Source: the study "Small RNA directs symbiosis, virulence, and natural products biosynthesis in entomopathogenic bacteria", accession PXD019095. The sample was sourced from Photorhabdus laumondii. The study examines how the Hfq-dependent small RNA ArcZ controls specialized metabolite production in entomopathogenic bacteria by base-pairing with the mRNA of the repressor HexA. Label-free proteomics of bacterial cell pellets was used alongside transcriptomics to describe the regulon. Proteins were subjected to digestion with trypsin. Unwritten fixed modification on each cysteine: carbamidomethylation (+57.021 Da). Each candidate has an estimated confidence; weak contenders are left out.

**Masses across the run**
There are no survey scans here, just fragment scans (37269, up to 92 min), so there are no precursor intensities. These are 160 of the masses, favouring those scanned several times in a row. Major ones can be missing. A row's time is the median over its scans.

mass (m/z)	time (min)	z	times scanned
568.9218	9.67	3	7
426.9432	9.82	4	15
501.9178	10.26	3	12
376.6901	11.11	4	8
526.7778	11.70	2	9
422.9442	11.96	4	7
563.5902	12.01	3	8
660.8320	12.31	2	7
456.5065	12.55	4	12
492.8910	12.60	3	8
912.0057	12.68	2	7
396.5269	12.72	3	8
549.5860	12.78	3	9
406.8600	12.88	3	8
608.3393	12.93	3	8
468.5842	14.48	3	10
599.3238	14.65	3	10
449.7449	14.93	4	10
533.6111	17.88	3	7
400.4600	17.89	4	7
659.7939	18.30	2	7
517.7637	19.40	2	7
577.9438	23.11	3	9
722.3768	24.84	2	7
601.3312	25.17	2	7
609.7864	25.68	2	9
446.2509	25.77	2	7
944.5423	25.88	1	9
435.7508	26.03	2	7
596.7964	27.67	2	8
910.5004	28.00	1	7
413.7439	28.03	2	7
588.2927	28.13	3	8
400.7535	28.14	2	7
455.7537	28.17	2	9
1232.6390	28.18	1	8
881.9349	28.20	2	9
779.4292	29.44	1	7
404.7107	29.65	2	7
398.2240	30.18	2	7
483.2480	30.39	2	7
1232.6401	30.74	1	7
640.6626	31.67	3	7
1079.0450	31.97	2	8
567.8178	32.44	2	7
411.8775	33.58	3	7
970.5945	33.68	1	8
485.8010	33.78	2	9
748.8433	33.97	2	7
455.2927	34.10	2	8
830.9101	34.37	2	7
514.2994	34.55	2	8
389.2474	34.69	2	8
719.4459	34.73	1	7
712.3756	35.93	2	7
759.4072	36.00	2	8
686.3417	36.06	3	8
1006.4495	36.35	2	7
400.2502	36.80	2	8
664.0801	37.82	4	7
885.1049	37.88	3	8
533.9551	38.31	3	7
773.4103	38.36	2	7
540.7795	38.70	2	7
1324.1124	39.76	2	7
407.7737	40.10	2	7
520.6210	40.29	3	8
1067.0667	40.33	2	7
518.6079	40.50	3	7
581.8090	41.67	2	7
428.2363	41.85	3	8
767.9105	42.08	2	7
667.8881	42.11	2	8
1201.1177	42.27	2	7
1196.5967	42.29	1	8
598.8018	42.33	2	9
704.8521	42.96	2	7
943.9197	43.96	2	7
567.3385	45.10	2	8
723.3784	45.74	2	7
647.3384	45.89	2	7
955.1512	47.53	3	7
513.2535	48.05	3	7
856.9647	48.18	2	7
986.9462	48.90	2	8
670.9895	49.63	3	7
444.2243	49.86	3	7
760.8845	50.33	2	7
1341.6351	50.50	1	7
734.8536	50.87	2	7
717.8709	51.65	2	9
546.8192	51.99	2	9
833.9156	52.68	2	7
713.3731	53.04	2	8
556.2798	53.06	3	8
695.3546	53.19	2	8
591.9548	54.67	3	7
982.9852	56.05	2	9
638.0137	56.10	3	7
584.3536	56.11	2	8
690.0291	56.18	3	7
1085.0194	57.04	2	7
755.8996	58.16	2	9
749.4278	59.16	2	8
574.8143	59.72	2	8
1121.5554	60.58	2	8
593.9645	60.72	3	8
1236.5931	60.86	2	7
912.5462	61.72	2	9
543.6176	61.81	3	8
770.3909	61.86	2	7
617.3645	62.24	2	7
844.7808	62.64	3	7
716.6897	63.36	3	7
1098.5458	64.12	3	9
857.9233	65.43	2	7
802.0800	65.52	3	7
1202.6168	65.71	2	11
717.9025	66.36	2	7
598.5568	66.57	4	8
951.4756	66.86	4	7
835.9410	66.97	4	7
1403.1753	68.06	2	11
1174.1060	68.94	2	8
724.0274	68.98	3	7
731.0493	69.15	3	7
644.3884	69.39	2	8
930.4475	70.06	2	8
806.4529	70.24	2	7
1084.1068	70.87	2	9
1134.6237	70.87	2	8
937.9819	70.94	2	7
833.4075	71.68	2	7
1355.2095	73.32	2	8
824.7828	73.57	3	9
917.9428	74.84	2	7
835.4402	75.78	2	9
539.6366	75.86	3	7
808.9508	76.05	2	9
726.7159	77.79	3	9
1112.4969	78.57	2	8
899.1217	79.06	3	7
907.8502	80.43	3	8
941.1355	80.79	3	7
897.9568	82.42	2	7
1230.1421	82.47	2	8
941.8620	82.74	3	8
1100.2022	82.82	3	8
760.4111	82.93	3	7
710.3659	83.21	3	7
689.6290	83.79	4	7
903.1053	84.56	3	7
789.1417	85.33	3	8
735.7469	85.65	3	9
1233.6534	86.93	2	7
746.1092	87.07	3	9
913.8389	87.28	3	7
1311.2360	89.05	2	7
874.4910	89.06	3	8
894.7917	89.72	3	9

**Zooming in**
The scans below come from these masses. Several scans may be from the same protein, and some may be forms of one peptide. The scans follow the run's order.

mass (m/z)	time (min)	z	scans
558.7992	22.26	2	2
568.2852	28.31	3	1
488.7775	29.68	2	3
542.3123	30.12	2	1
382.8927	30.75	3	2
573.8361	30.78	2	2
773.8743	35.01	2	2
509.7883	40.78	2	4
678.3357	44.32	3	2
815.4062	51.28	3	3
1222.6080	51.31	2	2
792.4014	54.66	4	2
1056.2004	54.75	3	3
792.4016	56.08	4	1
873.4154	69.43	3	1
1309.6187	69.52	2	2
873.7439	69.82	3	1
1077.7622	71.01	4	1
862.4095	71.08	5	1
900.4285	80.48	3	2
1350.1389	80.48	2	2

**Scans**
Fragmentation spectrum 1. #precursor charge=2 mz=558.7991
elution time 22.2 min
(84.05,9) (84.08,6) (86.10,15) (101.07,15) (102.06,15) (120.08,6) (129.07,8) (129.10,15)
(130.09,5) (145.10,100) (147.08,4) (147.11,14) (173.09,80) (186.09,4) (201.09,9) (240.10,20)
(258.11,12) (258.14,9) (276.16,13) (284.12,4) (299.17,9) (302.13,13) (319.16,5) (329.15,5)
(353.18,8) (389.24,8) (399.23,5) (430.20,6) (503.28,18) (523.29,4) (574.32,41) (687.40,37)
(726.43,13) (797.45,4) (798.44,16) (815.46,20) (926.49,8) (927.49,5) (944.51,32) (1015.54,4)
Rank 1: TAEQLANIEK
Confidence: 0.99
What each peak is: y_1 = 147.11, y_2 = 276.16, y_3 = 389.24, y_4 = 503.28, y_5 = 574.32, y_6 = 687.40, y_7 = 815.46, y_8 = 944.51, y_9 = 1015.54, b_2 = 173.09, b_3 = 302.13, b_4 = 430.20, y_1-H2O = 129.10, y_1-NH3 = 130.09, y_2-H2O = 258.14, y_7-H2O = 797.45, y_7-NH3 = 798.44, y_7-H2O++ = 399.23, y_8-H2O = 926.49, y_8-NH3 = 927.49, b_3-H2O = 284.12, a_2 = 145.10, int(AN) = 186.09, int(AE) = 201.09, int(EQ-H2O) = 240.10, int(EQ) = 258.11, int(LAN) = 299.17, int(AEQ) = 329.15, immonium E-H2O = 84.05, immonium K-NH3 = 84.08, immonium L/I = 86.10, immonium Q = 101.07, immonium E = 102.06

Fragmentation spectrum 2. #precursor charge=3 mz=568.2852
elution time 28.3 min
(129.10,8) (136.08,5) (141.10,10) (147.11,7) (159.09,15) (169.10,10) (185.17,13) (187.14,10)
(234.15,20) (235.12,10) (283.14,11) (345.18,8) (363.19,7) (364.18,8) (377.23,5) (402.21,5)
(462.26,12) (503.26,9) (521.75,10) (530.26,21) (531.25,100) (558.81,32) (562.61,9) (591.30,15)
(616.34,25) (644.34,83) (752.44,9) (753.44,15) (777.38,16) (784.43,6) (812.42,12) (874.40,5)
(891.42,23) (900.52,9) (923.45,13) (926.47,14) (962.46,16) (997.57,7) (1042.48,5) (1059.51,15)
Rank 1: RTSGELPANWEVESK
Confidence: 0.99
What each peak is: y_1 = 147.11, y_2 = 234.15, y_3 = 363.19, y_4 = 462.26, y_5 = 591.30, y_6 = 777.38, y_7 = 891.42, y_8 = 962.46, y_9 = 1059.51, y_9++ = 530.26, b_4 = 402.21, b_5 = 531.25, b_6 = 644.34, b_8 = 812.42, b_9 = 926.47, y_1-H2O = 129.10, y_3-H2O = 345.18, y_7-NH3 = 874.40, y_9-NH3 = 1042.48, y_9-NH3++ = 521.75, a_5 = 503.26, a_6 = 616.34, a_8 = 784.43, p-NH3+++ = 562.61, int(PA-CO) = 141.10, int(PA) = 169.10, int(PAN) = 283.14, immonium W = 159.09

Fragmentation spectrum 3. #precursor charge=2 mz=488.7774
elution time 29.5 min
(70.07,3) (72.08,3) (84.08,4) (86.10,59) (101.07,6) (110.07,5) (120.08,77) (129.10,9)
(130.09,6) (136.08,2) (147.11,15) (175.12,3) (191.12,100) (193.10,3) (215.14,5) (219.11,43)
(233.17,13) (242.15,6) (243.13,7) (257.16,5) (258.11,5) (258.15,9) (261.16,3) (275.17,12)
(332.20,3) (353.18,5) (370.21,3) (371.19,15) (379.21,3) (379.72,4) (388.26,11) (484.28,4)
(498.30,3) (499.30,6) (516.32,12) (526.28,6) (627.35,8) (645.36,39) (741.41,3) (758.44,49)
Rank 1: AFIEQLQK
Confidence: 0.99
What each peak is: y_1 = 147.11, y_2 = 275.17, y_3 = 388.26, y_4 = 516.32, y_5 = 645.36, y_6 = 758.44, y_6++ = 379.72, b_2 = 219.11, b_3 = 332.20, y_1-H2O = 129.10, y_1-NH3 = 130.09, y_2-H2O = 257.16, y_2-NH3 = 258.15, y_4-H2O = 498.30, y_5-H2O = 627.35, y_6-NH3 = 741.41, a_2 = 191.12, int(IE-CO) = 215.14, int(FI-CO) = 233.17, int(QL) = 242.15, int(IE) = 243.13, int(EQ) = 258.11, int(FI) = 261.16, int(IEQ-H2O) = 353.18, int(QLQ) = 370.21, int(IEQ) = 371.19, int(IEQL) = 484.28, immonium K-NH3 = 84.08, immonium L/I = 86.10, immonium Q = 101.07, immonium F = 120.08

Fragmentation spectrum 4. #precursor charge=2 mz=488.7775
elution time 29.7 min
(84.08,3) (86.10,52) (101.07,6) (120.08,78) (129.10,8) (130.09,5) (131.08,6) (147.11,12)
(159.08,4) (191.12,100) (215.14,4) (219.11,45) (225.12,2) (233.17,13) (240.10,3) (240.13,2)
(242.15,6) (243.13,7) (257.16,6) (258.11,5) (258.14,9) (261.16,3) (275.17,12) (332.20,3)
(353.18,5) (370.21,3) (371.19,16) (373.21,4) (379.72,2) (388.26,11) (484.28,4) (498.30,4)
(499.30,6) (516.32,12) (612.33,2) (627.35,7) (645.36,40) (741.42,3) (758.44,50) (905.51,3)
The same precursor as scan 3 and at about the same time. Shared peaks include that scan's b_3, y_1, y_2, y_3, y_4, y_5, y_6 and y_6++.
Rank 1: AFIEQLQK
Confidence: 0.99
What each peak is: y_1 = 147.11, y_2 = 275.17, y_3 = 388.26, y_4 = 516.32, y_5 = 645.36, y_6 = 758.44, y_6++ = 379.72, y_7 = 905.51, b_2 = 219.11, b_3 = 332.20, y_1-H2O = 129.10, y_1-NH3 = 130.09, y_2-H2O = 257.16, y_2-NH3 = 258.14, y_4-H2O = 498.30, y_5-H2O = 627.35, y_6-NH3 = 741.42, a_2 = 191.12, int(IE-CO) = 215.14, int(IE-H2O) = 225.12, int(FI-CO) = 233.17, int(EQ-H2O) = 240.10, int(QL) = 242.15, int(IE) = 243.13, int(EQ) = 258.11, int(FI) = 261.16, int(IEQ-H2O) = 353.18, int(QLQ) = 370.21, int(IEQ) = 371.19, int(IEQL) = 484.28, immonium K-NH3 = 84.08, immonium L/I = 86.10, immonium Q = 101.07, immonium F = 120.08

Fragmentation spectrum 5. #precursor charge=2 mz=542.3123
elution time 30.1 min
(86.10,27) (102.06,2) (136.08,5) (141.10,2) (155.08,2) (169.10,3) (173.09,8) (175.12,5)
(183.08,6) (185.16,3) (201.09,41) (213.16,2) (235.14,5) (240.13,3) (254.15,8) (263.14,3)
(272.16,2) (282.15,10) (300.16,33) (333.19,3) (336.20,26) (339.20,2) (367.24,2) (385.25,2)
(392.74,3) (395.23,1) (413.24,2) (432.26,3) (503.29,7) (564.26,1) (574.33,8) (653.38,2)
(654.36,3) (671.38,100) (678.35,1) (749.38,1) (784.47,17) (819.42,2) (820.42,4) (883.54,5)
Rank 1: EAVLPAAVSAR
Confidence: 0.99
What each peak is: y_1 = 175.12, y_3 = 333.19, y_4 = 432.26, y_5 = 503.29, y_6 = 574.33, y_7 = 671.38, y_7++ = 336.20, y_8 = 784.47, y_8++ = 392.74, y_9 = 883.54, b_2 = 201.09, b_3 = 300.16, b_4 = 413.24, y_7-H2O = 653.38, y_7-NH3 = 654.36, b_2-H2O = 183.08, b_3-H2O = 282.15, b_4-H2O = 395.23, a_1 = 102.06, a_2 = 173.09, a_3 = 272.16, a_4 = 385.25, int(PA-CO) = 141.10, int(PA) = 169.10, int(VL-CO) = 185.16, int(VL) = 213.16, int(PAA) = 240.13, int(PAAV) = 339.20, immonium L/I = 86.10

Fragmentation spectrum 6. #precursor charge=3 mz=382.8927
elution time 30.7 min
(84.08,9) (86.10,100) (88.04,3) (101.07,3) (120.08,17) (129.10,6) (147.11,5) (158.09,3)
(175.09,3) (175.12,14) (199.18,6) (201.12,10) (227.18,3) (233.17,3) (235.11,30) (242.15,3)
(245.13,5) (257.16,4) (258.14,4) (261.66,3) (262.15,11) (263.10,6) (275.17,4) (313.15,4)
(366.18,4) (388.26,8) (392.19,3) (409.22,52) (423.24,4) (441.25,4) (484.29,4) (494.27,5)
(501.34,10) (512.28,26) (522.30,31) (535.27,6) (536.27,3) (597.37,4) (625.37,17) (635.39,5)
Rank 1: KAGPSALIFSR
Confidence: 0.99
What each peak is: y_1 = 175.12, y_2 = 262.15, y_3 = 409.22, y_4 = 522.30, y_4++ = 261.66, y_5 = 635.39, b_3 = 257.16, b_5 = 441.25, b_6 = 512.28, b_7 = 625.37, y_1-NH3 = 158.09, y_2-NH3 = 245.13, y_3-NH3 = 392.19, b_3-H2O++ = 120.08, b_5-H2O = 423.24, b_6-H2O = 494.27, a_6 = 484.29, a_7 = 597.37, int(LI-CO) = 199.18, int(LI) = 227.18, int(FS) = 235.11, int(AGPS) = 313.15, immonium K-NH3 = 84.08, immonium L/I = 86.10

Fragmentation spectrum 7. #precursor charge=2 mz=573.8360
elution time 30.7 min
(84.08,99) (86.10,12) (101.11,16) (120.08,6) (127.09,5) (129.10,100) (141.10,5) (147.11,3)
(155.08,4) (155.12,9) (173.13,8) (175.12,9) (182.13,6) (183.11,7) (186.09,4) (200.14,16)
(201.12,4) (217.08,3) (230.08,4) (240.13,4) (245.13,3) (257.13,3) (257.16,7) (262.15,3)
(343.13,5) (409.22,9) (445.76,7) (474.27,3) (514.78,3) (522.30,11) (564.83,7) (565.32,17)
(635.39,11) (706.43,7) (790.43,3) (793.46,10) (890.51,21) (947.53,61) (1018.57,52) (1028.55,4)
Same neutral mass as scan 6, at another charge and at about the same time. Shared peaks include scan 6's b_3, y_1, y_2, y_3, y_4 and y_5.
Rank 1: KAGPSALIFSR
Confidence: 0.99
What each peak is: y_1 = 175.12, y_2 = 262.15, y_3 = 409.22, y_4 = 522.30, y_5 = 635.39, y_6 = 706.43, y_7 = 793.46, y_8 = 890.51, y_8++ = 445.76, y_9 = 947.53, y_9++ = 474.27, y_10 = 1018.57, b_2 = 200.14, b_3 = 257.16, y_2-NH3 = 245.13, b_2-H2O = 182.13, b_2-NH3 = 183.11, b_3-NH3 = 240.13, a_1 = 101.11, p-H2O++ = 564.83, p-NH3++ = 565.32, int(GP-CO) = 127.09, int(GP) = 155.08, immonium K-NH3 = 84.08, immonium L/I = 86.10, immonium F = 120.08

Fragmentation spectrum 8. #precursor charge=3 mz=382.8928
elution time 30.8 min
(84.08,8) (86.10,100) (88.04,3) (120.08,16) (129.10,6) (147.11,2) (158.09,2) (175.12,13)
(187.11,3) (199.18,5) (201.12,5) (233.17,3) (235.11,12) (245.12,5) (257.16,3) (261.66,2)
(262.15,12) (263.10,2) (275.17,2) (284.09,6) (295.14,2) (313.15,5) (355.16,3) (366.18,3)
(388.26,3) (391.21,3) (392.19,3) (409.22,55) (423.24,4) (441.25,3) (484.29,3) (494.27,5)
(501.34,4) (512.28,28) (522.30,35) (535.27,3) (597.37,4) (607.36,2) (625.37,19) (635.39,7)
Same precursor as scan 6 and at about the same time. The peaks in common include that scan's b_6, b_7, y_1, y_2, y_3, y_4, y_4++ and y_5.
Rank 1: KAGPSALIFSR
Confidence: 0.99
What each peak is: y_1 = 175.12, y_2 = 262.15, y_3 = 409.22, y_4 = 522.30, y_4++ = 261.66, y_5 = 635.39, b_3 = 257.16, b_5 = 441.25, b_6 = 512.28, b_7 = 625.37, y_1-NH3 = 158.09, y_2-NH3 = 245.12, y_3-H2O = 391.21, y_3-NH3 = 392.19, b_3-H2O++ = 120.08, b_5-H2O = 423.24, b_6-H2O = 494.27, b_7-H2O = 607.36, a_6 = 484.29, a_7 = 597.37, int(FS) = 235.11, int(AGPS) = 313.15, immonium K-NH3 = 84.08, immonium L/I = 86.10

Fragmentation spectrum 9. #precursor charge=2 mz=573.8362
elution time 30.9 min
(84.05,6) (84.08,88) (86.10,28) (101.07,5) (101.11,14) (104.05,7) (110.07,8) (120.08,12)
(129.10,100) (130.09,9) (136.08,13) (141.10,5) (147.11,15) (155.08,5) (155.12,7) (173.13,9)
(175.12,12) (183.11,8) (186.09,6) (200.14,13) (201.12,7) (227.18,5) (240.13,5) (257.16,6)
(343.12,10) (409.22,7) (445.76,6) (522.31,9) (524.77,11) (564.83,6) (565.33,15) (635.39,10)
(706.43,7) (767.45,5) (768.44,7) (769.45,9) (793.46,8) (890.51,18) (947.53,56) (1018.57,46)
Same precursor as scan 7 and at about the same time. Recurring here: scan 7's y_4, y_5, y_6, y_7, y_8, y_8++, y_9 and y_10.
Rank 1: KAGPSALIFSR
Confidence: 0.99
What each peak is: y_1 = 175.12, y_3 = 409.22, y_4 = 522.31, y_5 = 635.39, y_6 = 706.43, y_7 = 793.46, y_8 = 890.51, y_8++ = 445.76, y_9 = 947.53, y_10 = 1018.57, b_2 = 200.14, b_3 = 257.16, b_2-NH3 = 183.11, b_3-NH3 = 240.13, a_1 = 101.11, p-H2O++ = 564.83, p-NH3++ = 565.33, int(GP) = 155.08, int(LI) = 227.18, immonium K-NH3 = 84.08, immonium L/I = 86.10, immonium F = 120.08

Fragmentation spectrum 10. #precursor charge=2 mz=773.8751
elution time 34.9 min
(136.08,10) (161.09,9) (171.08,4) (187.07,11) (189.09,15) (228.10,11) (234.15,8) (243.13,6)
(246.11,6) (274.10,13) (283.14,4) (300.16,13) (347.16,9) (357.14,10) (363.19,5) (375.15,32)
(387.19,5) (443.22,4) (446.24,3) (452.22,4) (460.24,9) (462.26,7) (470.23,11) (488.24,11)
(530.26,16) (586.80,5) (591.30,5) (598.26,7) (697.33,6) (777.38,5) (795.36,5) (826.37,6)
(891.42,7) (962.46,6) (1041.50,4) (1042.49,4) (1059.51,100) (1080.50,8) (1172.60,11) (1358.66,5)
Against scan 2, the neutral mass is about 156.10 Da lighter. Recurring here: that scan's y_3, y_4, y_5, y_6, y_7, y_8, y_9 and y_9++. Moved by the same mass: scan 2's b_4 to 246.11 (b_3 here), b_5 to 375.15 (b_4 here), b_6 to 488.24 (b_5 here).
Rank 1: TSGELPANWEVESK
Confidence: 0.99
What each peak is: y_2 = 234.15, y_3 = 363.19, y_4 = 462.26, y_5 = 591.30, y_6 = 777.38, y_7 = 891.42, y_8 = 962.46, y_9 = 1059.51, y_9++ = 530.26, y_10 = 1172.60, y_10++ = 586.80, y_12 = 1358.66, b_2 = 189.09, b_3 = 246.11, b_4 = 375.15, b_5 = 488.24, y_9-H2O = 1041.50, y_9-NH3 = 1042.49, b_2-H2O = 171.08, b_3-H2O = 228.10, b_4-H2O = 357.14, b_5-H2O = 470.23, a_2 = 161.09, a_4 = 347.16, a_5 = 460.24, int(GE) = 187.07, int(EL) = 243.13, int(SGE) = 274.10, int(PAN) = 283.14, int(GEL) = 300.16, int(SGEL) = 387.19, int(PANWE) = 598.26, int(PANWEV) = 697.33

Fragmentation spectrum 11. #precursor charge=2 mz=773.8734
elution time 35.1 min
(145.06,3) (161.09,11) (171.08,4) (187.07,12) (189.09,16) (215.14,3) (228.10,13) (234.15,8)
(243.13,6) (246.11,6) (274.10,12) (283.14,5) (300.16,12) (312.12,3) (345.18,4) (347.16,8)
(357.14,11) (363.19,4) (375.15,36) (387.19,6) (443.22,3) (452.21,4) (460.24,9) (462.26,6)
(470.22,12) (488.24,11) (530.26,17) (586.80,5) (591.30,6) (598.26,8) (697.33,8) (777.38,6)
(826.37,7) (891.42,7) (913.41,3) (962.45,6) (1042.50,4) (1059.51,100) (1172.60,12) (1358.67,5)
The same precursor as scan 10 and at about the same time. Recurring here: scan 10's y_6, y_7, y_8, y_9, y_9++, y_10, y_10++ and y_12.
Rank 1: TSGELPANWEVESK
Confidence: 0.99
What each peak is: y_2 = 234.15, y_3 = 363.19, y_4 = 462.26, y_5 = 591.30, y_6 = 777.38, y_7 = 891.42, y_8 = 962.45, y_9 = 1059.51, y_9++ = 530.26, y_10 = 1172.60, y_10++ = 586.80, y_12 = 1358.67, b_2 = 189.09, b_3 = 246.11, b_4 = 375.15, b_5 = 488.24, y_3-H2O = 345.18, b_2-H2O = 171.08, b_3-H2O = 228.10, b_4-H2O = 357.14, b_5-H2O = 470.22, a_2 = 161.09, a_4 = 347.16, a_5 = 460.24, int(SG) = 145.06, int(GE) = 187.07, int(EL-CO) = 215.14, int(EL) = 243.13, int(SGE) = 274.10, int(PAN) = 283.14, int(GEL) = 300.16, int(SGEL) = 387.19, int(PANWE) = 598.26, int(PANWEV) = 697.33

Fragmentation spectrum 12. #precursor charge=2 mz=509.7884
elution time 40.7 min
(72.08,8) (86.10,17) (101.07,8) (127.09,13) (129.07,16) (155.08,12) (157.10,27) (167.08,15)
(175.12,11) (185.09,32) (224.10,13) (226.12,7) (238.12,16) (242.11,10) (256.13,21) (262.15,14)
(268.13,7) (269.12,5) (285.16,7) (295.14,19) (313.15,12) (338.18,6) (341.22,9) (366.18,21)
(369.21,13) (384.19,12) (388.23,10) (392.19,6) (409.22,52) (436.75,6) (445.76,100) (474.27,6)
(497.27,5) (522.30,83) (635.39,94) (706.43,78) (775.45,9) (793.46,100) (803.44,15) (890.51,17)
Compared with scan 6, the neutral mass is about 128.09 Da lighter. Recurring here: that scan's y_1, y_2, y_3, y_4 and y_5. Moved by the same mass: that scan's b_3 to 129.07 (b_2 here), b_5 to 313.15 (b_4 here), b_6 to 384.19 (b_5 here), b_7 to 497.27 (b_6 here).
Rank 1: AGPSALIFSR
Confidence: 0.99
What each peak is: y_1 = 175.12, y_2 = 262.15, y_3 = 409.22, y_4 = 522.30, y_5 = 635.39, y_6 = 706.43, y_7 = 793.46, y_8 = 890.51, y_8++ = 445.76, y_9++ = 474.27, b_2 = 129.07, b_3 = 226.12, b_4 = 313.15, b_5 = 384.19, b_6 = 497.27, y_3-NH3 = 392.19, y_7-H2O = 775.45, y_7-H2O++ = 388.23, y_8-H2O++ = 436.75, b_4-H2O = 295.14, b_5-H2O = 366.18, a_2 = 101.07, a_4 = 285.16, int(GP-CO) = 127.09, int(GP) = 155.08, int(PS-CO) = 157.10, int(PS-H2O) = 167.08, int(PS) = 185.09, int(GPS-H2O) = 224.10, int(PSA-H2O) = 238.12, int(GPS) = 242.11, int(PSA) = 256.13, int(PSAL) = 369.21, immonium L/I = 86.10

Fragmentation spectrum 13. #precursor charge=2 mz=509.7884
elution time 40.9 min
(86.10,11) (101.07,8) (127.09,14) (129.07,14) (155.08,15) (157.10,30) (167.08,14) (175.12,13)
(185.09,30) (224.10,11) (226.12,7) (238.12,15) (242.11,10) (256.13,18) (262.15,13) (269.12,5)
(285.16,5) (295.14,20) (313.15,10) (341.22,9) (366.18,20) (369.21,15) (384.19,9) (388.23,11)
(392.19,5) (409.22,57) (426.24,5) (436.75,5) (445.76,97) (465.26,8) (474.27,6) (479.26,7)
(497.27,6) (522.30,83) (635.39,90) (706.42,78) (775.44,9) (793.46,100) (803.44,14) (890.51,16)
The same precursor as scan 12 and at about the same time. Shared peaks include that scan's y_3, y_4, y_5, y_6, y_7, y_8, y_8++ and y_9++.
Rank 1: AGPSALIFSR
Confidence: 0.99
What each peak is: y_1 = 175.12, y_2 = 262.15, y_3 = 409.22, y_4 = 522.30, y_5 = 635.39, y_6 = 706.42, y_7 = 793.46, y_8 = 890.51, y_8++ = 445.76, y_9++ = 474.27, b_2 = 129.07, b_3 = 226.12, b_4 = 313.15, b_5 = 384.19, b_6 = 497.27, y_3-NH3 = 392.19, y_7-H2O = 775.44, y_7-H2O++ = 388.23, y_8-H2O++ = 436.75, y_9-H2O++ = 465.26, b_4-H2O = 295.14, b_5-H2O = 366.18, b_6-H2O = 479.26, a_2 = 101.07, a_4 = 285.16, int(GP-CO) = 127.09, int(GP) = 155.08, int(PS-CO) = 157.10, int(PS-H2O) = 167.08, int(PS) = 185.09, int(GPS-H2O) = 224.10, int(PSA-H2O) = 238.12, int(GPS) = 242.11, int(PSA) = 256.13, int(PSAL) = 369.21, immonium L/I = 86.10

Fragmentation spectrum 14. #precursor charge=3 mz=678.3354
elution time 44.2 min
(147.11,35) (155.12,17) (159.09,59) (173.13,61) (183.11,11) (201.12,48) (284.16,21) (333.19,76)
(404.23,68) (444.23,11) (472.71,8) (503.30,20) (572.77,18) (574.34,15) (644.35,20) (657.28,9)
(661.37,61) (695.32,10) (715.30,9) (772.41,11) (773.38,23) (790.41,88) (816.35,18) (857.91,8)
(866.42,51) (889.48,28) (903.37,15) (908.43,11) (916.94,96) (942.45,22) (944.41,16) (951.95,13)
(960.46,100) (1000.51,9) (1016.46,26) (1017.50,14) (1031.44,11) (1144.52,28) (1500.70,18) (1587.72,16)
Rank 1: LSTWRPCDQVESAVAWK
Confidence: 0.99
What each peak is: y_1 = 147.11, y_2 = 333.19, y_3 = 404.23, y_4 = 503.30, y_5 = 574.34, y_6 = 661.37, y_7 = 790.41, y_8 = 889.48, y_12++ = 695.32, y_13++ = 773.38, y_14++ = 866.42, y_15++ = 916.94, y_16++ = 960.46, b_2 = 201.12, b_5 = 644.35, b_8 = 1016.46, b_9 = 1144.52, b_9++ = 572.77, y_7-H2O = 772.41, y_9-NH3 = 1000.51, y_14-NH3++ = 857.91, y_15-NH3++ = 908.43, y_16-NH3++ = 951.95, b_2-H2O = 183.11, b_3-H2O = 284.16, a_2 = 173.13, int(TWR) = 444.23, immonium W = 159.09

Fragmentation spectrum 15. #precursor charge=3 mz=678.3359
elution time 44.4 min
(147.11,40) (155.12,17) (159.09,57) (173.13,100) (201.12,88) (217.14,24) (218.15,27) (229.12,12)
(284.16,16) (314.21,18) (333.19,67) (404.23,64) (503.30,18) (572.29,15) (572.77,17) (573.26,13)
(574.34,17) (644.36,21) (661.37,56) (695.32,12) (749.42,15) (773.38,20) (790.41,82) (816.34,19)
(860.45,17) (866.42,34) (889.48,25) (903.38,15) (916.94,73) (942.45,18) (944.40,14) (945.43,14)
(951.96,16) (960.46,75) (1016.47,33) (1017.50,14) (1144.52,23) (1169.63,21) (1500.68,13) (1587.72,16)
The same precursor as scan 14 and at about the same time. The peaks in common include scan 14's y_6, y_7, y_8, y_12++, y_13++, y_14++, y_15++ and y_16++.
Rank 1: LSTWRPCDQVESAVAWK
Confidence: 0.99
What each peak is: y_1 = 147.11, y_2 = 333.19, y_3 = 404.23, y_4 = 503.30, y_5 = 574.34, y_6 = 661.37, y_7 = 790.41, y_8 = 889.48, y_12++ = 695.32, y_13++ = 773.38, y_14++ = 866.42, y_15++ = 916.94, y_16++ = 960.46, b_2 = 201.12, b_5 = 644.36, b_8 = 1016.47, b_9 = 1144.52, b_3-H2O = 284.16, a_2 = 173.13, int(VE) = 229.12, immonium W = 159.09

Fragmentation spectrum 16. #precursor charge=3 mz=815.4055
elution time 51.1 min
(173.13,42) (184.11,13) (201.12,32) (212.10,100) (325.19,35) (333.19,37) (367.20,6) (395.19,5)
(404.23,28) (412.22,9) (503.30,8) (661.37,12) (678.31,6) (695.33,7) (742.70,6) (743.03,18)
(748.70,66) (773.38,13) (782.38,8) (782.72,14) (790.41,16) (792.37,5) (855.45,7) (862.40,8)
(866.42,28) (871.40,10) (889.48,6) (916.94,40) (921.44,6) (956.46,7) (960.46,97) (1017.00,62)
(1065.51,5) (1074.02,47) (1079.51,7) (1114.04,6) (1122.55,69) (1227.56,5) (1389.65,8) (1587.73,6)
Compared with scan 15, this peptide measures about 411.21 Da heavier. The peaks in common include that scan's y_6, y_7, y_8, y_12++, y_13++, y_14++, y_15++ and y_16++.
Rank 1: VTPNLSTWRPCDQVESAVAWK
Confidence: 0.99
What each peak is: y_2 = 333.19, y_3 = 404.23, y_4 = 503.30, y_6 = 661.37, y_7 = 790.41, y_8 = 889.48, y_12 = 1389.65, y_12++ = 695.33, y_13++ = 773.38, y_14++ = 866.42, y_15++ = 916.94, y_16++ = 960.46, y_17++ = 1017.00, y_18++ = 1074.02, y_19++ = 1122.55, y_19+++ = 748.70, y_20+++ = 782.38, b_2 = 201.12, b_4 = 412.22, y_18-NH3++ = 1065.51, y_19-NH3++ = 1114.04, b_4-NH3 = 395.19, a_2 = 173.13, int(PN-CO) = 184.11, int(PN) = 212.10, int(PNL) = 325.19, y_20+++ iso1 = 782.72

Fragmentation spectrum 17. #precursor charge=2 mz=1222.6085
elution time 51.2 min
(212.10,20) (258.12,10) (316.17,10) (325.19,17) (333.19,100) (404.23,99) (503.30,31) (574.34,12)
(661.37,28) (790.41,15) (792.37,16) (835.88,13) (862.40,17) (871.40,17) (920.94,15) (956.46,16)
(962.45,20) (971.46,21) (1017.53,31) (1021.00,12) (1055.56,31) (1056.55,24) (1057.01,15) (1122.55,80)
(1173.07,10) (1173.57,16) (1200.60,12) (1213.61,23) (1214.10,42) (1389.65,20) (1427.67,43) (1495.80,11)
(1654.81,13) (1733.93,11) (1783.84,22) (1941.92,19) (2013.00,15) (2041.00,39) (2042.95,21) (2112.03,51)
The same neutral mass as scan 16, in a different charge state and at about the same time. Shared peaks include that scan's y_2, y_3, y_4, y_6, y_7, y_12 and y_19++.
Rank 1: VTPNLSTWRPCDQVESAVAWK
Confidence: 0.99
What each peak is: y_2 = 333.19, y_3 = 404.23, y_4 = 503.30, y_5 = 574.34, y_6 = 661.37, y_7 = 790.41, y_9 = 1017.53, y_12 = 1389.65, y_19++ = 1122.55, y_20++ = 1173.07, b_9 = 1055.56, b_12 = 1427.67, b_14 = 1654.81, b_15 = 1783.84, b_17 = 1941.92, b_17++ = 971.46, b_18 = 2041.00, b_18++ = 1021.00, b_19 = 2112.03, y_2-NH3 = 316.17, b_17-H2O++ = 962.45, a_18 = 2013.00, p-H2O++ = 1213.61, p-NH3++ = 1214.10, int(PN) = 212.10, int(AW) = 258.12, int(PNL) = 325.19, b_9 iso1 = 1056.55, y_20++ iso1 = 1173.57

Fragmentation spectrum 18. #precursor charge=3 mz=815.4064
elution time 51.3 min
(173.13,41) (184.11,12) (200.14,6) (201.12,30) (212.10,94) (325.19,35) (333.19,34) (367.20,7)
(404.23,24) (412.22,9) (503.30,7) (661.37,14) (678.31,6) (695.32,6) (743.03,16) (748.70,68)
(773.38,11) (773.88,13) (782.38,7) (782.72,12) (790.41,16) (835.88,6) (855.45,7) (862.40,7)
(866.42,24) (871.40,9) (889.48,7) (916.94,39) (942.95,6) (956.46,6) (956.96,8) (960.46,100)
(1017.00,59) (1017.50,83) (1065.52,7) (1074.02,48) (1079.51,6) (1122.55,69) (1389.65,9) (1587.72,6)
Same precursor as scan 16 and at about the same time. Recurring here: that scan's y_14++, y_15++, y_16++, y_17++, y_18++, y_19++, y_19+++ and y_20+++.
Rank 1: VTPNLSTWRPCDQVESAVAWK
Confidence: 0.99
What each peak is: y_2 = 333.19, y_3 = 404.23, y_4 = 503.30, y_6 = 661.37, y_7 = 790.41, y_8 = 889.48, y_12 = 1389.65, y_12++ = 695.32, y_13++ = 773.38, y_14++ = 866.42, y_15++ = 916.94, y_16++ = 960.46, y_17++ = 1017.00, y_18++ = 1074.02, y_19++ = 1122.55, y_19+++ = 748.70, y_20+++ = 782.38, b_2 = 201.12, b_4 = 412.22, y_18-NH3++ = 1065.52, a_2 = 173.13, int(PN-CO) = 184.11, int(PN) = 212.10, int(PNL) = 325.19, y_13++ iso1 = 773.88, y_20+++ iso1 = 782.72, y_17++ iso1 = 1017.50

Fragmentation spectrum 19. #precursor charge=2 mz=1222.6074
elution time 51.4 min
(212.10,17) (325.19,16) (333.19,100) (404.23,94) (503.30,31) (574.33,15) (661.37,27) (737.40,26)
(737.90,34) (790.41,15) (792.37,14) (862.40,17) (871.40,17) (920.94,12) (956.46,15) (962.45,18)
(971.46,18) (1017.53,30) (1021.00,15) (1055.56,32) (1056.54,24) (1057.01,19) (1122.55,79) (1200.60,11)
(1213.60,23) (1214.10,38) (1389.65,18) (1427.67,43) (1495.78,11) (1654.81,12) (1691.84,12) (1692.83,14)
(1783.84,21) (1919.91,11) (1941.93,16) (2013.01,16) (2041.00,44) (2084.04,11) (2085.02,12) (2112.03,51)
Same precursor as scan 17 and at about the same time. The peaks in common include that scan's y_3, y_4, y_5, y_6, y_7, y_9, y_12 and y_19++.
Rank 1: VTPNLSTWRPCDQVESAVAWK
Confidence: 0.99
What each peak is: y_2 = 333.19, y_3 = 404.23, y_4 = 503.30, y_5 = 574.33, y_6 = 661.37, y_7 = 790.41, y_9 = 1017.53, y_12 = 1389.65, y_16 = 1919.91, y_19++ = 1122.55, b_9 = 1055.56, b_12 = 1427.67, b_14 = 1654.81, b_15 = 1783.84, b_17 = 1941.93, b_17++ = 971.46, b_18 = 2041.00, b_18++ = 1021.00, b_19 = 2112.03, b_17-H2O++ = 962.45, a_18 = 2013.01, a_19 = 2084.04, p-H2O++ = 1213.60, p-NH3++ = 1214.10, int(PN) = 212.10, int(PNL) = 325.19, a_19 iso1 = 2085.02

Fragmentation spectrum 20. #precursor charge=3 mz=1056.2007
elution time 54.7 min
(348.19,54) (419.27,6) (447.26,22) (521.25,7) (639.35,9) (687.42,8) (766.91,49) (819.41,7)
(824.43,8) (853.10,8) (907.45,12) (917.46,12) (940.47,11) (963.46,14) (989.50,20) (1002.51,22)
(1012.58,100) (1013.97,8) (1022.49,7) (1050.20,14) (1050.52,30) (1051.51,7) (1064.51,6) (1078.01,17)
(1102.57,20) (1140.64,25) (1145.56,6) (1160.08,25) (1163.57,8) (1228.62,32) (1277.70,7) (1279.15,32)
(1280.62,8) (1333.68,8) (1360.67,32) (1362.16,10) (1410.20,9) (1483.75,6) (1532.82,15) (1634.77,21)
Rank 1: SIFVYTHDSIGLGEDGPTHQPVEQLASLR
Confidence: 0.99
What each peak is: y_6 = 687.42, y_9 = 1012.58, y_10 = 1140.64, y_11 = 1277.70, y_11++ = 639.35, y_14 = 1532.82, y_14++ = 766.91, y_15++ = 824.43, y_17++ = 917.46, y_19++ = 1002.51, y_21++ = 1102.57, y_22++ = 1160.08, y_23++ = 1228.62, y_24++ = 1279.15, y_25++ = 1360.67, y_26++ = 1410.20, y_26+++ = 940.47, y_27++ = 1483.75, y_27+++ = 989.50, b_3 = 348.19, b_4 = 447.26, b_8 = 963.46, b_10 = 1163.57, b_12 = 1333.68, b_15 = 1634.77, b_19++ = 1013.97, b_20++ = 1078.01, b_10-H2O = 1145.56, a_4 = 419.27, p-H2O+++ = 1050.20, p-H2O+++ iso1 = 1050.52

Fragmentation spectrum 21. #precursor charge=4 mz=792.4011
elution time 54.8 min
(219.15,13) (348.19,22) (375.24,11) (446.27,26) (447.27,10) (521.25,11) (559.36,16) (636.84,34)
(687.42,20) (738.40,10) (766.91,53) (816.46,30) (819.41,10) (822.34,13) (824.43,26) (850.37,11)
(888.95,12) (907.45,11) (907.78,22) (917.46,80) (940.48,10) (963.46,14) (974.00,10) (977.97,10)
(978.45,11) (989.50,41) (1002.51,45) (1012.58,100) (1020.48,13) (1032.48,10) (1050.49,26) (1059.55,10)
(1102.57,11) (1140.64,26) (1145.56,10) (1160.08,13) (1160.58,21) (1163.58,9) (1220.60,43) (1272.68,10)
The same neutral mass as scan 20, in a different charge state and at about the same time. The peaks in common include that scan's y_14++, y_15++, y_17++, y_19++, y_21++, y_22++, y_26+++ and y_27+++.
Rank 1: SIFVYTHDSIGLGEDGPTHQPVEQLASLR
Confidence: 0.99
What each peak is: y_3 = 375.24, y_4 = 446.27, y_5 = 559.36, y_6 = 687.42, y_7 = 816.46, y_9 = 1012.58, y_10 = 1140.64, y_13++ = 738.40, y_14++ = 766.91, y_15++ = 824.43, y_16++ = 888.95, y_17++ = 917.46, y_18++ = 974.00, y_19++ = 1002.51, y_21++ = 1102.57, y_22++ = 1160.08, y_23+++ = 819.41, y_25+++ = 907.45, y_26+++ = 940.48, y_27+++ = 989.50, b_3 = 348.19, b_8 = 963.46, b_9 = 1050.49, b_10 = 1163.58, b_11 = 1220.60, b_25+++ = 907.78, b_9-H2O = 1032.48, b_10-H2O = 1145.56, y_4 iso1 = 447.27, y_22++ iso1 = 1160.58

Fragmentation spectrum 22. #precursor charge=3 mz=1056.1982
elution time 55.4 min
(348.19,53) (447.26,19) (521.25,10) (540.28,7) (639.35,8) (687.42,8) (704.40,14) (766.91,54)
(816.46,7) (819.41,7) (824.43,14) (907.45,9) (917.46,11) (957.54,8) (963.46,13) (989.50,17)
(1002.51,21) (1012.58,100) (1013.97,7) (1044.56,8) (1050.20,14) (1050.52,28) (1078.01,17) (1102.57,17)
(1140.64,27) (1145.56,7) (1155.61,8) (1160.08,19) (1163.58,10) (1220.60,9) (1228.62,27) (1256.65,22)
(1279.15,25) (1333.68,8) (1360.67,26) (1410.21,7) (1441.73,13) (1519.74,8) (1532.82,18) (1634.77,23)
The same neutral mass as scan 21, in a different charge state. The peaks in common include that scan's y_10, y_14++, y_15++, y_17++, y_19++, y_21++, y_22++ and y_27+++.
Rank 1: SIFVYTHDSIGLGEDGPTHQPVEQLASLR
Confidence: 0.99
What each peak is: y_6 = 687.42, y_7 = 816.46, y_9 = 1012.58, y_10 = 1140.64, y_11++ = 639.35, y_14 = 1532.82, y_14++ = 766.91, y_15++ = 824.43, y_17++ = 917.46, y_19++ = 1002.51, y_21++ = 1102.57, y_22++ = 1160.08, y_23++ = 1228.62, y_24++ = 1279.15, y_25++ = 1360.67, y_26++ = 1410.21, y_27+++ = 989.50, b_3 = 348.19, b_4 = 447.26, b_8 = 963.46, b_10 = 1163.58, b_11 = 1220.60, b_12 = 1333.68, b_14 = 1519.74, b_15 = 1634.77, b_19++ = 1013.97, b_20++ = 1078.01, b_10-H2O = 1145.56, p-H2O+++ = 1050.20, p-H2O+++ iso1 = 1050.52

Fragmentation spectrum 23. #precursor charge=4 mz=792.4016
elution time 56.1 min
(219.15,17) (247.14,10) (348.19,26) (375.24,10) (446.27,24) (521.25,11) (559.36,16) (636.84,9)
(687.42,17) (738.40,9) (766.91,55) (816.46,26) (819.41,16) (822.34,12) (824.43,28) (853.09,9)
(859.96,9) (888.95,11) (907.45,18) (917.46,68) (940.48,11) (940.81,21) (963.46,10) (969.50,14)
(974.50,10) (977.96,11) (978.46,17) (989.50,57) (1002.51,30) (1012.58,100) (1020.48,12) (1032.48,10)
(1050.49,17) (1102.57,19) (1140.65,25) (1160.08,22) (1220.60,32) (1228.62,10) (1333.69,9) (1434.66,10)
The same precursor as scan 21. The peaks in common include that scan's y_17++, y_19++, y_21++, y_22++, y_23+++, y_25+++, y_26+++ and y_27+++.
Rank 1: SIFVYTHDSIGLGEDGPTHQPVEQLASLR
Confidence: 0.99
What each peak is: y_3 = 375.24, y_4 = 446.27, y_5 = 559.36, y_6 = 687.42, y_7 = 816.46, y_9 = 1012.58, y_10 = 1140.65, y_13++ = 738.40, y_14++ = 766.91, y_15++ = 824.43, y_16++ = 888.95, y_17++ = 917.46, y_19++ = 1002.51, y_21++ = 1102.57, y_22++ = 1160.08, y_23++ = 1228.62, y_23+++ = 819.41, y_24+++ = 853.09, y_25+++ = 907.45, y_26+++ = 940.48, y_27+++ = 989.50, b_3 = 348.19, b_8 = 963.46, b_9 = 1050.49, b_11 = 1220.60, b_12 = 1333.69, b_9-H2O = 1032.48, int(FV-CO) = 219.15, int(FV) = 247.14, y_26+++ iso1 = 940.81

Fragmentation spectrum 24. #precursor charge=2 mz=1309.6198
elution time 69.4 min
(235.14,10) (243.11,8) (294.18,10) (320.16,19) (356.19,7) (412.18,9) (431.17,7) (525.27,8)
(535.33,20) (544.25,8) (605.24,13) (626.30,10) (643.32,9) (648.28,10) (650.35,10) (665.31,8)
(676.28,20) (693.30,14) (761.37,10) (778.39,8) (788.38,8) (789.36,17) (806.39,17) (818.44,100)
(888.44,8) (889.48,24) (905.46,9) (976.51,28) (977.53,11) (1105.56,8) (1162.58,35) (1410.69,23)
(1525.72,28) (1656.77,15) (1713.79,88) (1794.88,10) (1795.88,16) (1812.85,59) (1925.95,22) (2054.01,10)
Rank 1: YVGMNGAIVGMDTFGESAPADQLFK
Confidence: 0.99
What each peak is: y_2 = 294.18, y_4 = 535.33, y_5 = 650.35, y_7 = 818.44, y_8 = 889.48, y_9 = 976.51, y_10 = 1105.56, y_11 = 1162.58, y_13 = 1410.69, y_14 = 1525.72, y_15 = 1656.77, y_16 = 1713.79, y_17 = 1812.85, y_18 = 1925.95, y_20 = 2054.01, b_3 = 320.16, b_7 = 693.30, b_8 = 806.39, b_9 = 905.46, b_6-NH3 = 605.24, b_7-NH3 = 676.28, b_8-H2O = 788.38, b_8-NH3 = 789.36, b_9-NH3 = 888.44, a_2 = 235.14, a_7 = 665.31, a_8 = 778.39, int(NGA) = 243.11, int(NGAI) = 356.19, int(PADQ) = 412.18, int(PADQL) = 525.27, y_9 iso1 = 977.53

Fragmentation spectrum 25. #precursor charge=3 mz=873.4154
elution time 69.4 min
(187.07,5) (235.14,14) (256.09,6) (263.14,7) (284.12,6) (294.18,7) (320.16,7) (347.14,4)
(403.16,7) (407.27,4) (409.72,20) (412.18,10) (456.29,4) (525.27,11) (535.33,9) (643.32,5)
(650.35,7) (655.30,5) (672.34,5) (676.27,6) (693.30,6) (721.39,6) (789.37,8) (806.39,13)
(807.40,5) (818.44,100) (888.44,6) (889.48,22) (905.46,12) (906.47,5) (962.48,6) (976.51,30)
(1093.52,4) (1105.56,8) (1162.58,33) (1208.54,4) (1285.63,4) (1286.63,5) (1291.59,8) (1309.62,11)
The same neutral mass as scan 24, at another charge and at about the same time. Recurring here: scan 24's y_2, y_4, y_5, y_7, y_8, y_9, y_10 and y_11.
Rank 1: YVGMNGAIVGMDTFGESAPADQLFK
Confidence: 0.99
What each peak is: y_2 = 294.18, y_3 = 407.27, y_4 = 535.33, y_5 = 650.35, y_6 = 721.39, y_7 = 818.44, y_7++ = 409.72, y_8 = 889.48, y_9 = 976.51, y_10 = 1105.56, y_11 = 1162.58, b_2 = 263.14, b_3 = 320.16, b_7 = 693.30, b_8 = 806.39, b_9 = 905.46, b_10 = 962.48, b_11 = 1093.52, b_12 = 1208.54, b_7-NH3 = 676.27, b_8-NH3 = 789.37, b_9-NH3 = 888.44, b_13-H2O = 1291.59, a_2 = 235.14, p++ = 1309.62, int(GE) = 187.07, int(PAD) = 284.12, int(VGMD) = 403.16, int(PADQ) = 412.18, int(PADQL) = 525.27, int(PADQLF) = 672.34, b_8 iso1 = 807.40, b_9 iso1 = 906.47

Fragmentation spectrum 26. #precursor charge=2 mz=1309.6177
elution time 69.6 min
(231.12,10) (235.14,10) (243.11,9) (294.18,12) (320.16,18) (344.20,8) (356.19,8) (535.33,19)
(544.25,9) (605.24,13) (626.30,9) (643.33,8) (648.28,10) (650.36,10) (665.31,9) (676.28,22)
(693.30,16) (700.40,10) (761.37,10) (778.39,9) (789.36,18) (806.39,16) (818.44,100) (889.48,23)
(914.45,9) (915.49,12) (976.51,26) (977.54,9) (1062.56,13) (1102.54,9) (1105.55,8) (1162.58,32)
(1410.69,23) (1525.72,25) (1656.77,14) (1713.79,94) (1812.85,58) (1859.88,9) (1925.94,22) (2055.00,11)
Same neutral mass as scan 25, at another charge and at about the same time. Shared peaks include that scan's y_2, y_4, y_5, y_7, y_8, y_9, y_10 and y_11.
Rank 1: YVGMNGAIVGMDTFGESAPADQLFK
Confidence: 0.99
What each peak is: y_2 = 294.18, y_4 = 535.33, y_5 = 650.36, y_7 = 818.44, y_8 = 889.48, y_9 = 976.51, y_10 = 1105.55, y_11 = 1162.58, y_13 = 1410.69, y_14 = 1525.72, y_15 = 1656.77, y_16 = 1713.79, y_17 = 1812.85, y_18 = 1925.94, b_3 = 320.16, b_7 = 693.30, b_8 = 806.39, b_6-NH3 = 605.24, b_7-NH3 = 676.28, b_8-NH3 = 789.36, a_2 = 235.14, a_7 = 665.31, a_8 = 778.39, int(NGA) = 243.11, int(NGAI) = 356.19

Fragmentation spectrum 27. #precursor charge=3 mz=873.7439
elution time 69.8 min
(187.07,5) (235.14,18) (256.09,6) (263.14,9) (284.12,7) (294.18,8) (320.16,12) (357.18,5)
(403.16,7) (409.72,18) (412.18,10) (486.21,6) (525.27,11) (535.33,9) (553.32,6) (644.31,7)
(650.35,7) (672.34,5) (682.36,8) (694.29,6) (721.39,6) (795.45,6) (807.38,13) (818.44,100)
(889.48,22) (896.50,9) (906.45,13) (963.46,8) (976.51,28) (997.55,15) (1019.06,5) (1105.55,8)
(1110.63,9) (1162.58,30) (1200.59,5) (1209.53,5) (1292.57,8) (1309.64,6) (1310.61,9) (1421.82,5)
Against scan 24, this peptide measures about 0.98 Da heavier. The peaks in common include that scan's y_2, y_4, y_5, y_7, y_8, y_9, y_10 and y_11. Moved by the same mass: scan 24's b_7 to 694.29, b_8 to 807.38, b_9 to 906.45.
Rank 1: YVGMN(deam)GAIVGMDTFGESAPADQLFK
Confidence: 0.95
What each peak is: y_2 = 294.18, y_4 = 535.33, y_5 = 650.35, y_6 = 721.39, y_7 = 818.44, y_7++ = 409.72, y_8 = 889.48, y_9 = 976.51, y_10 = 1105.55, y_11 = 1162.58, y_12 = 1309.64, b_2 = 263.14, b_3 = 320.16, b_7 = 694.29, b_8 = 807.38, b_9 = 906.45, b_10 = 963.46, b_12 = 1209.53, b_13-H2O = 1292.57, a_2 = 235.14, int(GE) = 187.07, int(PAD) = 284.12, int(DQL) = 357.18, int(VGMN(deam)) = 403.16, int(PADQ) = 412.18, int(PADQL) = 525.27, int(PADQLF) = 672.34

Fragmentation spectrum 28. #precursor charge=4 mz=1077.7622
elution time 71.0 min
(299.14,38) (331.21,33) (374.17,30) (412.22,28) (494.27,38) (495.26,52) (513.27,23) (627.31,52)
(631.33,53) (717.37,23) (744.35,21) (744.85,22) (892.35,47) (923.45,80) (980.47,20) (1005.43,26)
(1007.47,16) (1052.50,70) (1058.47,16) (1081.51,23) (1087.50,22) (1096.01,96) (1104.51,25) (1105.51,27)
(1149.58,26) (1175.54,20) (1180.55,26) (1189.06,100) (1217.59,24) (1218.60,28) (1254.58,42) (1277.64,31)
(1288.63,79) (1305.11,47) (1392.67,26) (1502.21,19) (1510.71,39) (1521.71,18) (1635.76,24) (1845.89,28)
Rank 1: VLPEFMGGSADLAPSNLTMWSGSNPLNEDQAGNYIHYGVR
Confidence: 0.90
What each peak is: y_3 = 331.21, y_4 = 494.27, y_5 = 631.33, y_10 = 1149.58, y_11 = 1277.64, y_12 = 1392.67, y_13 = 1521.71, y_14 = 1635.76, y_16 = 1845.89, y_16++ = 923.45, y_17++ = 980.47, y_19++ = 1052.50, y_20++ = 1096.01, y_21++ = 1189.06, y_22++ = 1254.58, y_23++ = 1305.11, y_27++ = 1510.71, y_27+++ = 1007.47, b_6 = 717.37, b_11 = 1104.51, b_12 = 1217.59, b_13 = 1288.63, y_20-NH3++ = 1087.50, y_21-NH3++ = 1180.55, int(PSN) = 299.14, int(PEF) = 374.17, int(PSNL) = 412.22, int(PSNLT) = 513.27, b_11 iso1 = 1105.51, b_12 iso1 = 1218.60

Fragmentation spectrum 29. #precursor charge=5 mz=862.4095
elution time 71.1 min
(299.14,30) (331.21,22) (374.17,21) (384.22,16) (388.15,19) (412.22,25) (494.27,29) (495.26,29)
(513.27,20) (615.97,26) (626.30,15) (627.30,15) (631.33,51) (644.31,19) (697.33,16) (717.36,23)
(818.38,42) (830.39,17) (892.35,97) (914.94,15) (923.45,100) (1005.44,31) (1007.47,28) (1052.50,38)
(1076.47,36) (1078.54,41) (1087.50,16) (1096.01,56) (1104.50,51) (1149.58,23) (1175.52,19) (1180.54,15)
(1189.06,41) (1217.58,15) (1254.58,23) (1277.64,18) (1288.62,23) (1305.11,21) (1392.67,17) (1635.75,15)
The same neutral mass as scan 28, at another charge and at about the same time. Shared peaks include that scan's y_14, y_16++, y_19++, y_20++, y_21++, y_22++, y_23++ and y_27+++.
Rank 1: VLPEFMGGSADLAPSNLTMWSGSNPLNEDQAGNYIHYGVR
Confidence: 0.90
What each peak is: y_3 = 331.21, y_4 = 494.27, y_5 = 631.33, y_9 = 1078.54, y_10 = 1149.58, y_11 = 1277.64, y_12 = 1392.67, y_14 = 1635.75, y_14++ = 818.38, y_16++ = 923.45, y_16+++ = 615.97, y_19++ = 1052.50, y_20++ = 1096.01, y_21++ = 1189.06, y_22++ = 1254.58, y_23++ = 1305.11, y_27+++ = 1007.47, b_6 = 717.36, b_11 = 1104.50, b_12 = 1217.58, b_13 = 1288.62, y_16-NH3++ = 914.94, y_20-NH3++ = 1087.50, y_21-NH3++ = 1180.54, int(PSN) = 299.14, int(PEF) = 374.17, int(PSNL) = 412.22, int(PSNLT) = 513.27, int(PSNLTM) = 644.31

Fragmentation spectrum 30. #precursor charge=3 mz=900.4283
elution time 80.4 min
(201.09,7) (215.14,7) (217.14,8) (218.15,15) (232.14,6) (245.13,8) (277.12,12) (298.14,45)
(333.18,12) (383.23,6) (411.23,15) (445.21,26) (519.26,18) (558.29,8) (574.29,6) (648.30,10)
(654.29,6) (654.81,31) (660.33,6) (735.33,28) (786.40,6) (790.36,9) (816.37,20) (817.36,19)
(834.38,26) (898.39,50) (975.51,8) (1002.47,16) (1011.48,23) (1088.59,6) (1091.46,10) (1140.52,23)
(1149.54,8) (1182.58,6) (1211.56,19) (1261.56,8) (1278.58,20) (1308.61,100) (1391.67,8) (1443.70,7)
Rank 1: EALGWNYPAFEIPAEIYSEWDAK
Confidence: 0.99
What each peak is: y_2 = 218.15, y_3 = 333.18, y_4 = 519.26, y_5 = 648.30, y_6 = 735.33, y_7 = 898.39, y_8 = 1011.48, y_9 = 1140.52, y_10 = 1211.56, y_11 = 1308.61, y_11++ = 654.81, b_2 = 201.09, b_7 = 834.38, b_9 = 1002.47, b_10 = 1149.54, b_11 = 1278.58, b_12 = 1391.67, b_6-NH3 = 654.29, b_7-H2O = 816.37, b_11-NH3 = 1261.56, int(FE) = 277.12, int(PAE) = 298.14, int(EIPA) = 411.23, int(PAFE) = 445.21, int(PAFEI) = 558.29, int(PAEIY) = 574.29, b_7-H2O iso1 = 817.36

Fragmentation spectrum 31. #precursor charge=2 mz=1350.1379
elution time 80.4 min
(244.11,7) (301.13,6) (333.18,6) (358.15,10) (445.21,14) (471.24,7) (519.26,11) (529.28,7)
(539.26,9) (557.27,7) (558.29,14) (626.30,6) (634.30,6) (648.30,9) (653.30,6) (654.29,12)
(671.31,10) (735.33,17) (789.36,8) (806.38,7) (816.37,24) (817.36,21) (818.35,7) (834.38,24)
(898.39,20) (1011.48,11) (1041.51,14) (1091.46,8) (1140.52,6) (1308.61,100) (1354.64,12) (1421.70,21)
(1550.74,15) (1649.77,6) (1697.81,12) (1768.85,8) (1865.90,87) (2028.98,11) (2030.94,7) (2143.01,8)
The same neutral mass as scan 30, in a different charge state and at about the same time. Recurring here: scan 30's y_3, y_4, y_5, y_6, y_7, y_8, y_9 and y_11.
Rank 1: EALGWNYPAFEIPAEIYSEWDAK
Confidence: 0.99
What each peak is: y_3 = 333.18, y_4 = 519.26, y_5 = 648.30, y_6 = 735.33, y_7 = 898.39, y_8 = 1011.48, y_9 = 1140.52, y_11 = 1308.61, y_12 = 1421.70, y_13 = 1550.74, y_14 = 1697.81, y_15 = 1768.85, y_16 = 1865.90, y_17 = 2028.98, y_18 = 2143.01, b_5 = 557.27, b_6 = 671.31, b_7 = 834.38, b_5-H2O = 539.26, b_6-H2O = 653.30, b_6-NH3 = 654.29, b_7-H2O = 816.37, b_7-NH3 = 817.36, a_5 = 529.28, a_7 = 806.38, int(GW) = 244.11, int(WN) = 301.13, int(GWN) = 358.15, int(PAFE) = 445.21, int(LGWN) = 471.24, int(PAFEI) = 558.29, b_7-NH3 iso1 = 818.35

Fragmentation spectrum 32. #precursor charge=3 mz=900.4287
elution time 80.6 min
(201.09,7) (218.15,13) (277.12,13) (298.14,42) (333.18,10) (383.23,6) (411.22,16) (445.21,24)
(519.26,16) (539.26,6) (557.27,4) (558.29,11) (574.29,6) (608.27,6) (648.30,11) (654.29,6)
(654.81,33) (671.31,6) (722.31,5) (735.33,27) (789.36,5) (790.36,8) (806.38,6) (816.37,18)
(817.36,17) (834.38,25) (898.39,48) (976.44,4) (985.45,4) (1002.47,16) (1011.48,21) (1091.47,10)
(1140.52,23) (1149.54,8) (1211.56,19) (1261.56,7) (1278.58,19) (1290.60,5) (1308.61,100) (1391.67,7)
Same precursor as scan 30 and at about the same time. Shared peaks include scan 30's y_5, y_6, y_7, y_8, y_9, y_10, y_11 and y_11++.
Rank 1: EALGWNYPAFEIPAEIYSEWDAK
Confidence: 0.99
What each peak is: y_2 = 218.15, y_3 = 333.18, y_4 = 519.26, y_5 = 648.30, y_6 = 735.33, y_7 = 898.39, y_8 = 1011.48, y_9 = 1140.52, y_10 = 1211.56, y_11 = 1308.61, y_11++ = 654.81, b_2 = 201.09, b_5 = 557.27, b_6 = 671.31, b_7 = 834.38, b_9 = 1002.47, b_10 = 1149.54, b_11 = 1278.58, b_12 = 1391.67, y_11-H2O = 1290.60, b_5-H2O = 539.26, b_6-NH3 = 654.29, b_7-H2O = 816.37, b_9-NH3 = 985.45, b_11-NH3 = 1261.56, a_7 = 806.38, int(FE) = 277.12, int(PAE) = 298.14, int(EIPA) = 411.22, int(PAFE) = 445.21, int(PAFEI) = 558.29, int(PAEIY) = 574.29, b_7-H2O iso1 = 817.36

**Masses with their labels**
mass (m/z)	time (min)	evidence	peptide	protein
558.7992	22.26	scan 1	TAEQLANIEK	tkt
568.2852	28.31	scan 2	RTSGELPANWEVESK	tkt
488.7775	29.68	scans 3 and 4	AFIEQLQK	tkt
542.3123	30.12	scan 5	EAVLPAAVSAR	tkt
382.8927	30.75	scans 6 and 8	KAGPSALIFSR	tkt
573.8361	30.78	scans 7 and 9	KAGPSALIFSR	tkt
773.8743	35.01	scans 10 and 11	TSGELPANWEVESK	tkt
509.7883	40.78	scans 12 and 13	AGPSALIFSR	tkt
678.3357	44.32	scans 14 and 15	LSTWRPCDQVESAVAWK	tkt
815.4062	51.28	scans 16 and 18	VTPNLSTWRPCDQVESAVAWK	tkt
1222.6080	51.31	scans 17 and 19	VTPNLSTWRPCDQVESAVAWK	tkt
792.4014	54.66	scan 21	SIFVYTHDSIGLGEDGPTHQPVEQLASLR	tkt
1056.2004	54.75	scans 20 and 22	SIFVYTHDSIGLGEDGPTHQPVEQLASLR	tkt
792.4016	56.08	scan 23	SIFVYTHDSIGLGEDGPTHQPVEQLASLR	tkt
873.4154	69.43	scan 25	YVGMNGAIVGMDTFGESAPADQLFK	tkt
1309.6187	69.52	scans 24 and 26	YVGMNGAIVGMDTFGESAPADQLFK	tkt
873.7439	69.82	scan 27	YVGMN(deam)GAIVGMDTFGESAPADQLFK	tkt
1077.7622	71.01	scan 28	VLPEFMGGSADLAPSNLTMWSGSNPLNEDQAGNYIHYGVR	tkt
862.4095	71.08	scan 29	VLPEFMGGSADLAPSNLTMWSGSNPLNEDQAGNYIHYGVR	tkt
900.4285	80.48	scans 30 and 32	EALGWNYPAFEIPAEIYSEWDAK	tkt
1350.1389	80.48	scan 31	EALGWNYPAFEIPAEIYSEWDAK	tkt

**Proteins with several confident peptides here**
- Scans 1, 2, 3, 4, 5, 6, 7, 8, 9, 10, 11, 12, 13, 14, 15, 16, 17, 18, 19, 20, 21, 22, 23, 24, 25, 26, 27, 28, 29, 30, 31 and 32: 13 peptides of Transketolase (tkt, A0A6L9JJE9). These scans cover residues 275-297, 328-350, 371-410, 455-504, 510-520, 529-538, 598-608 and 622-646 of its 664 residues.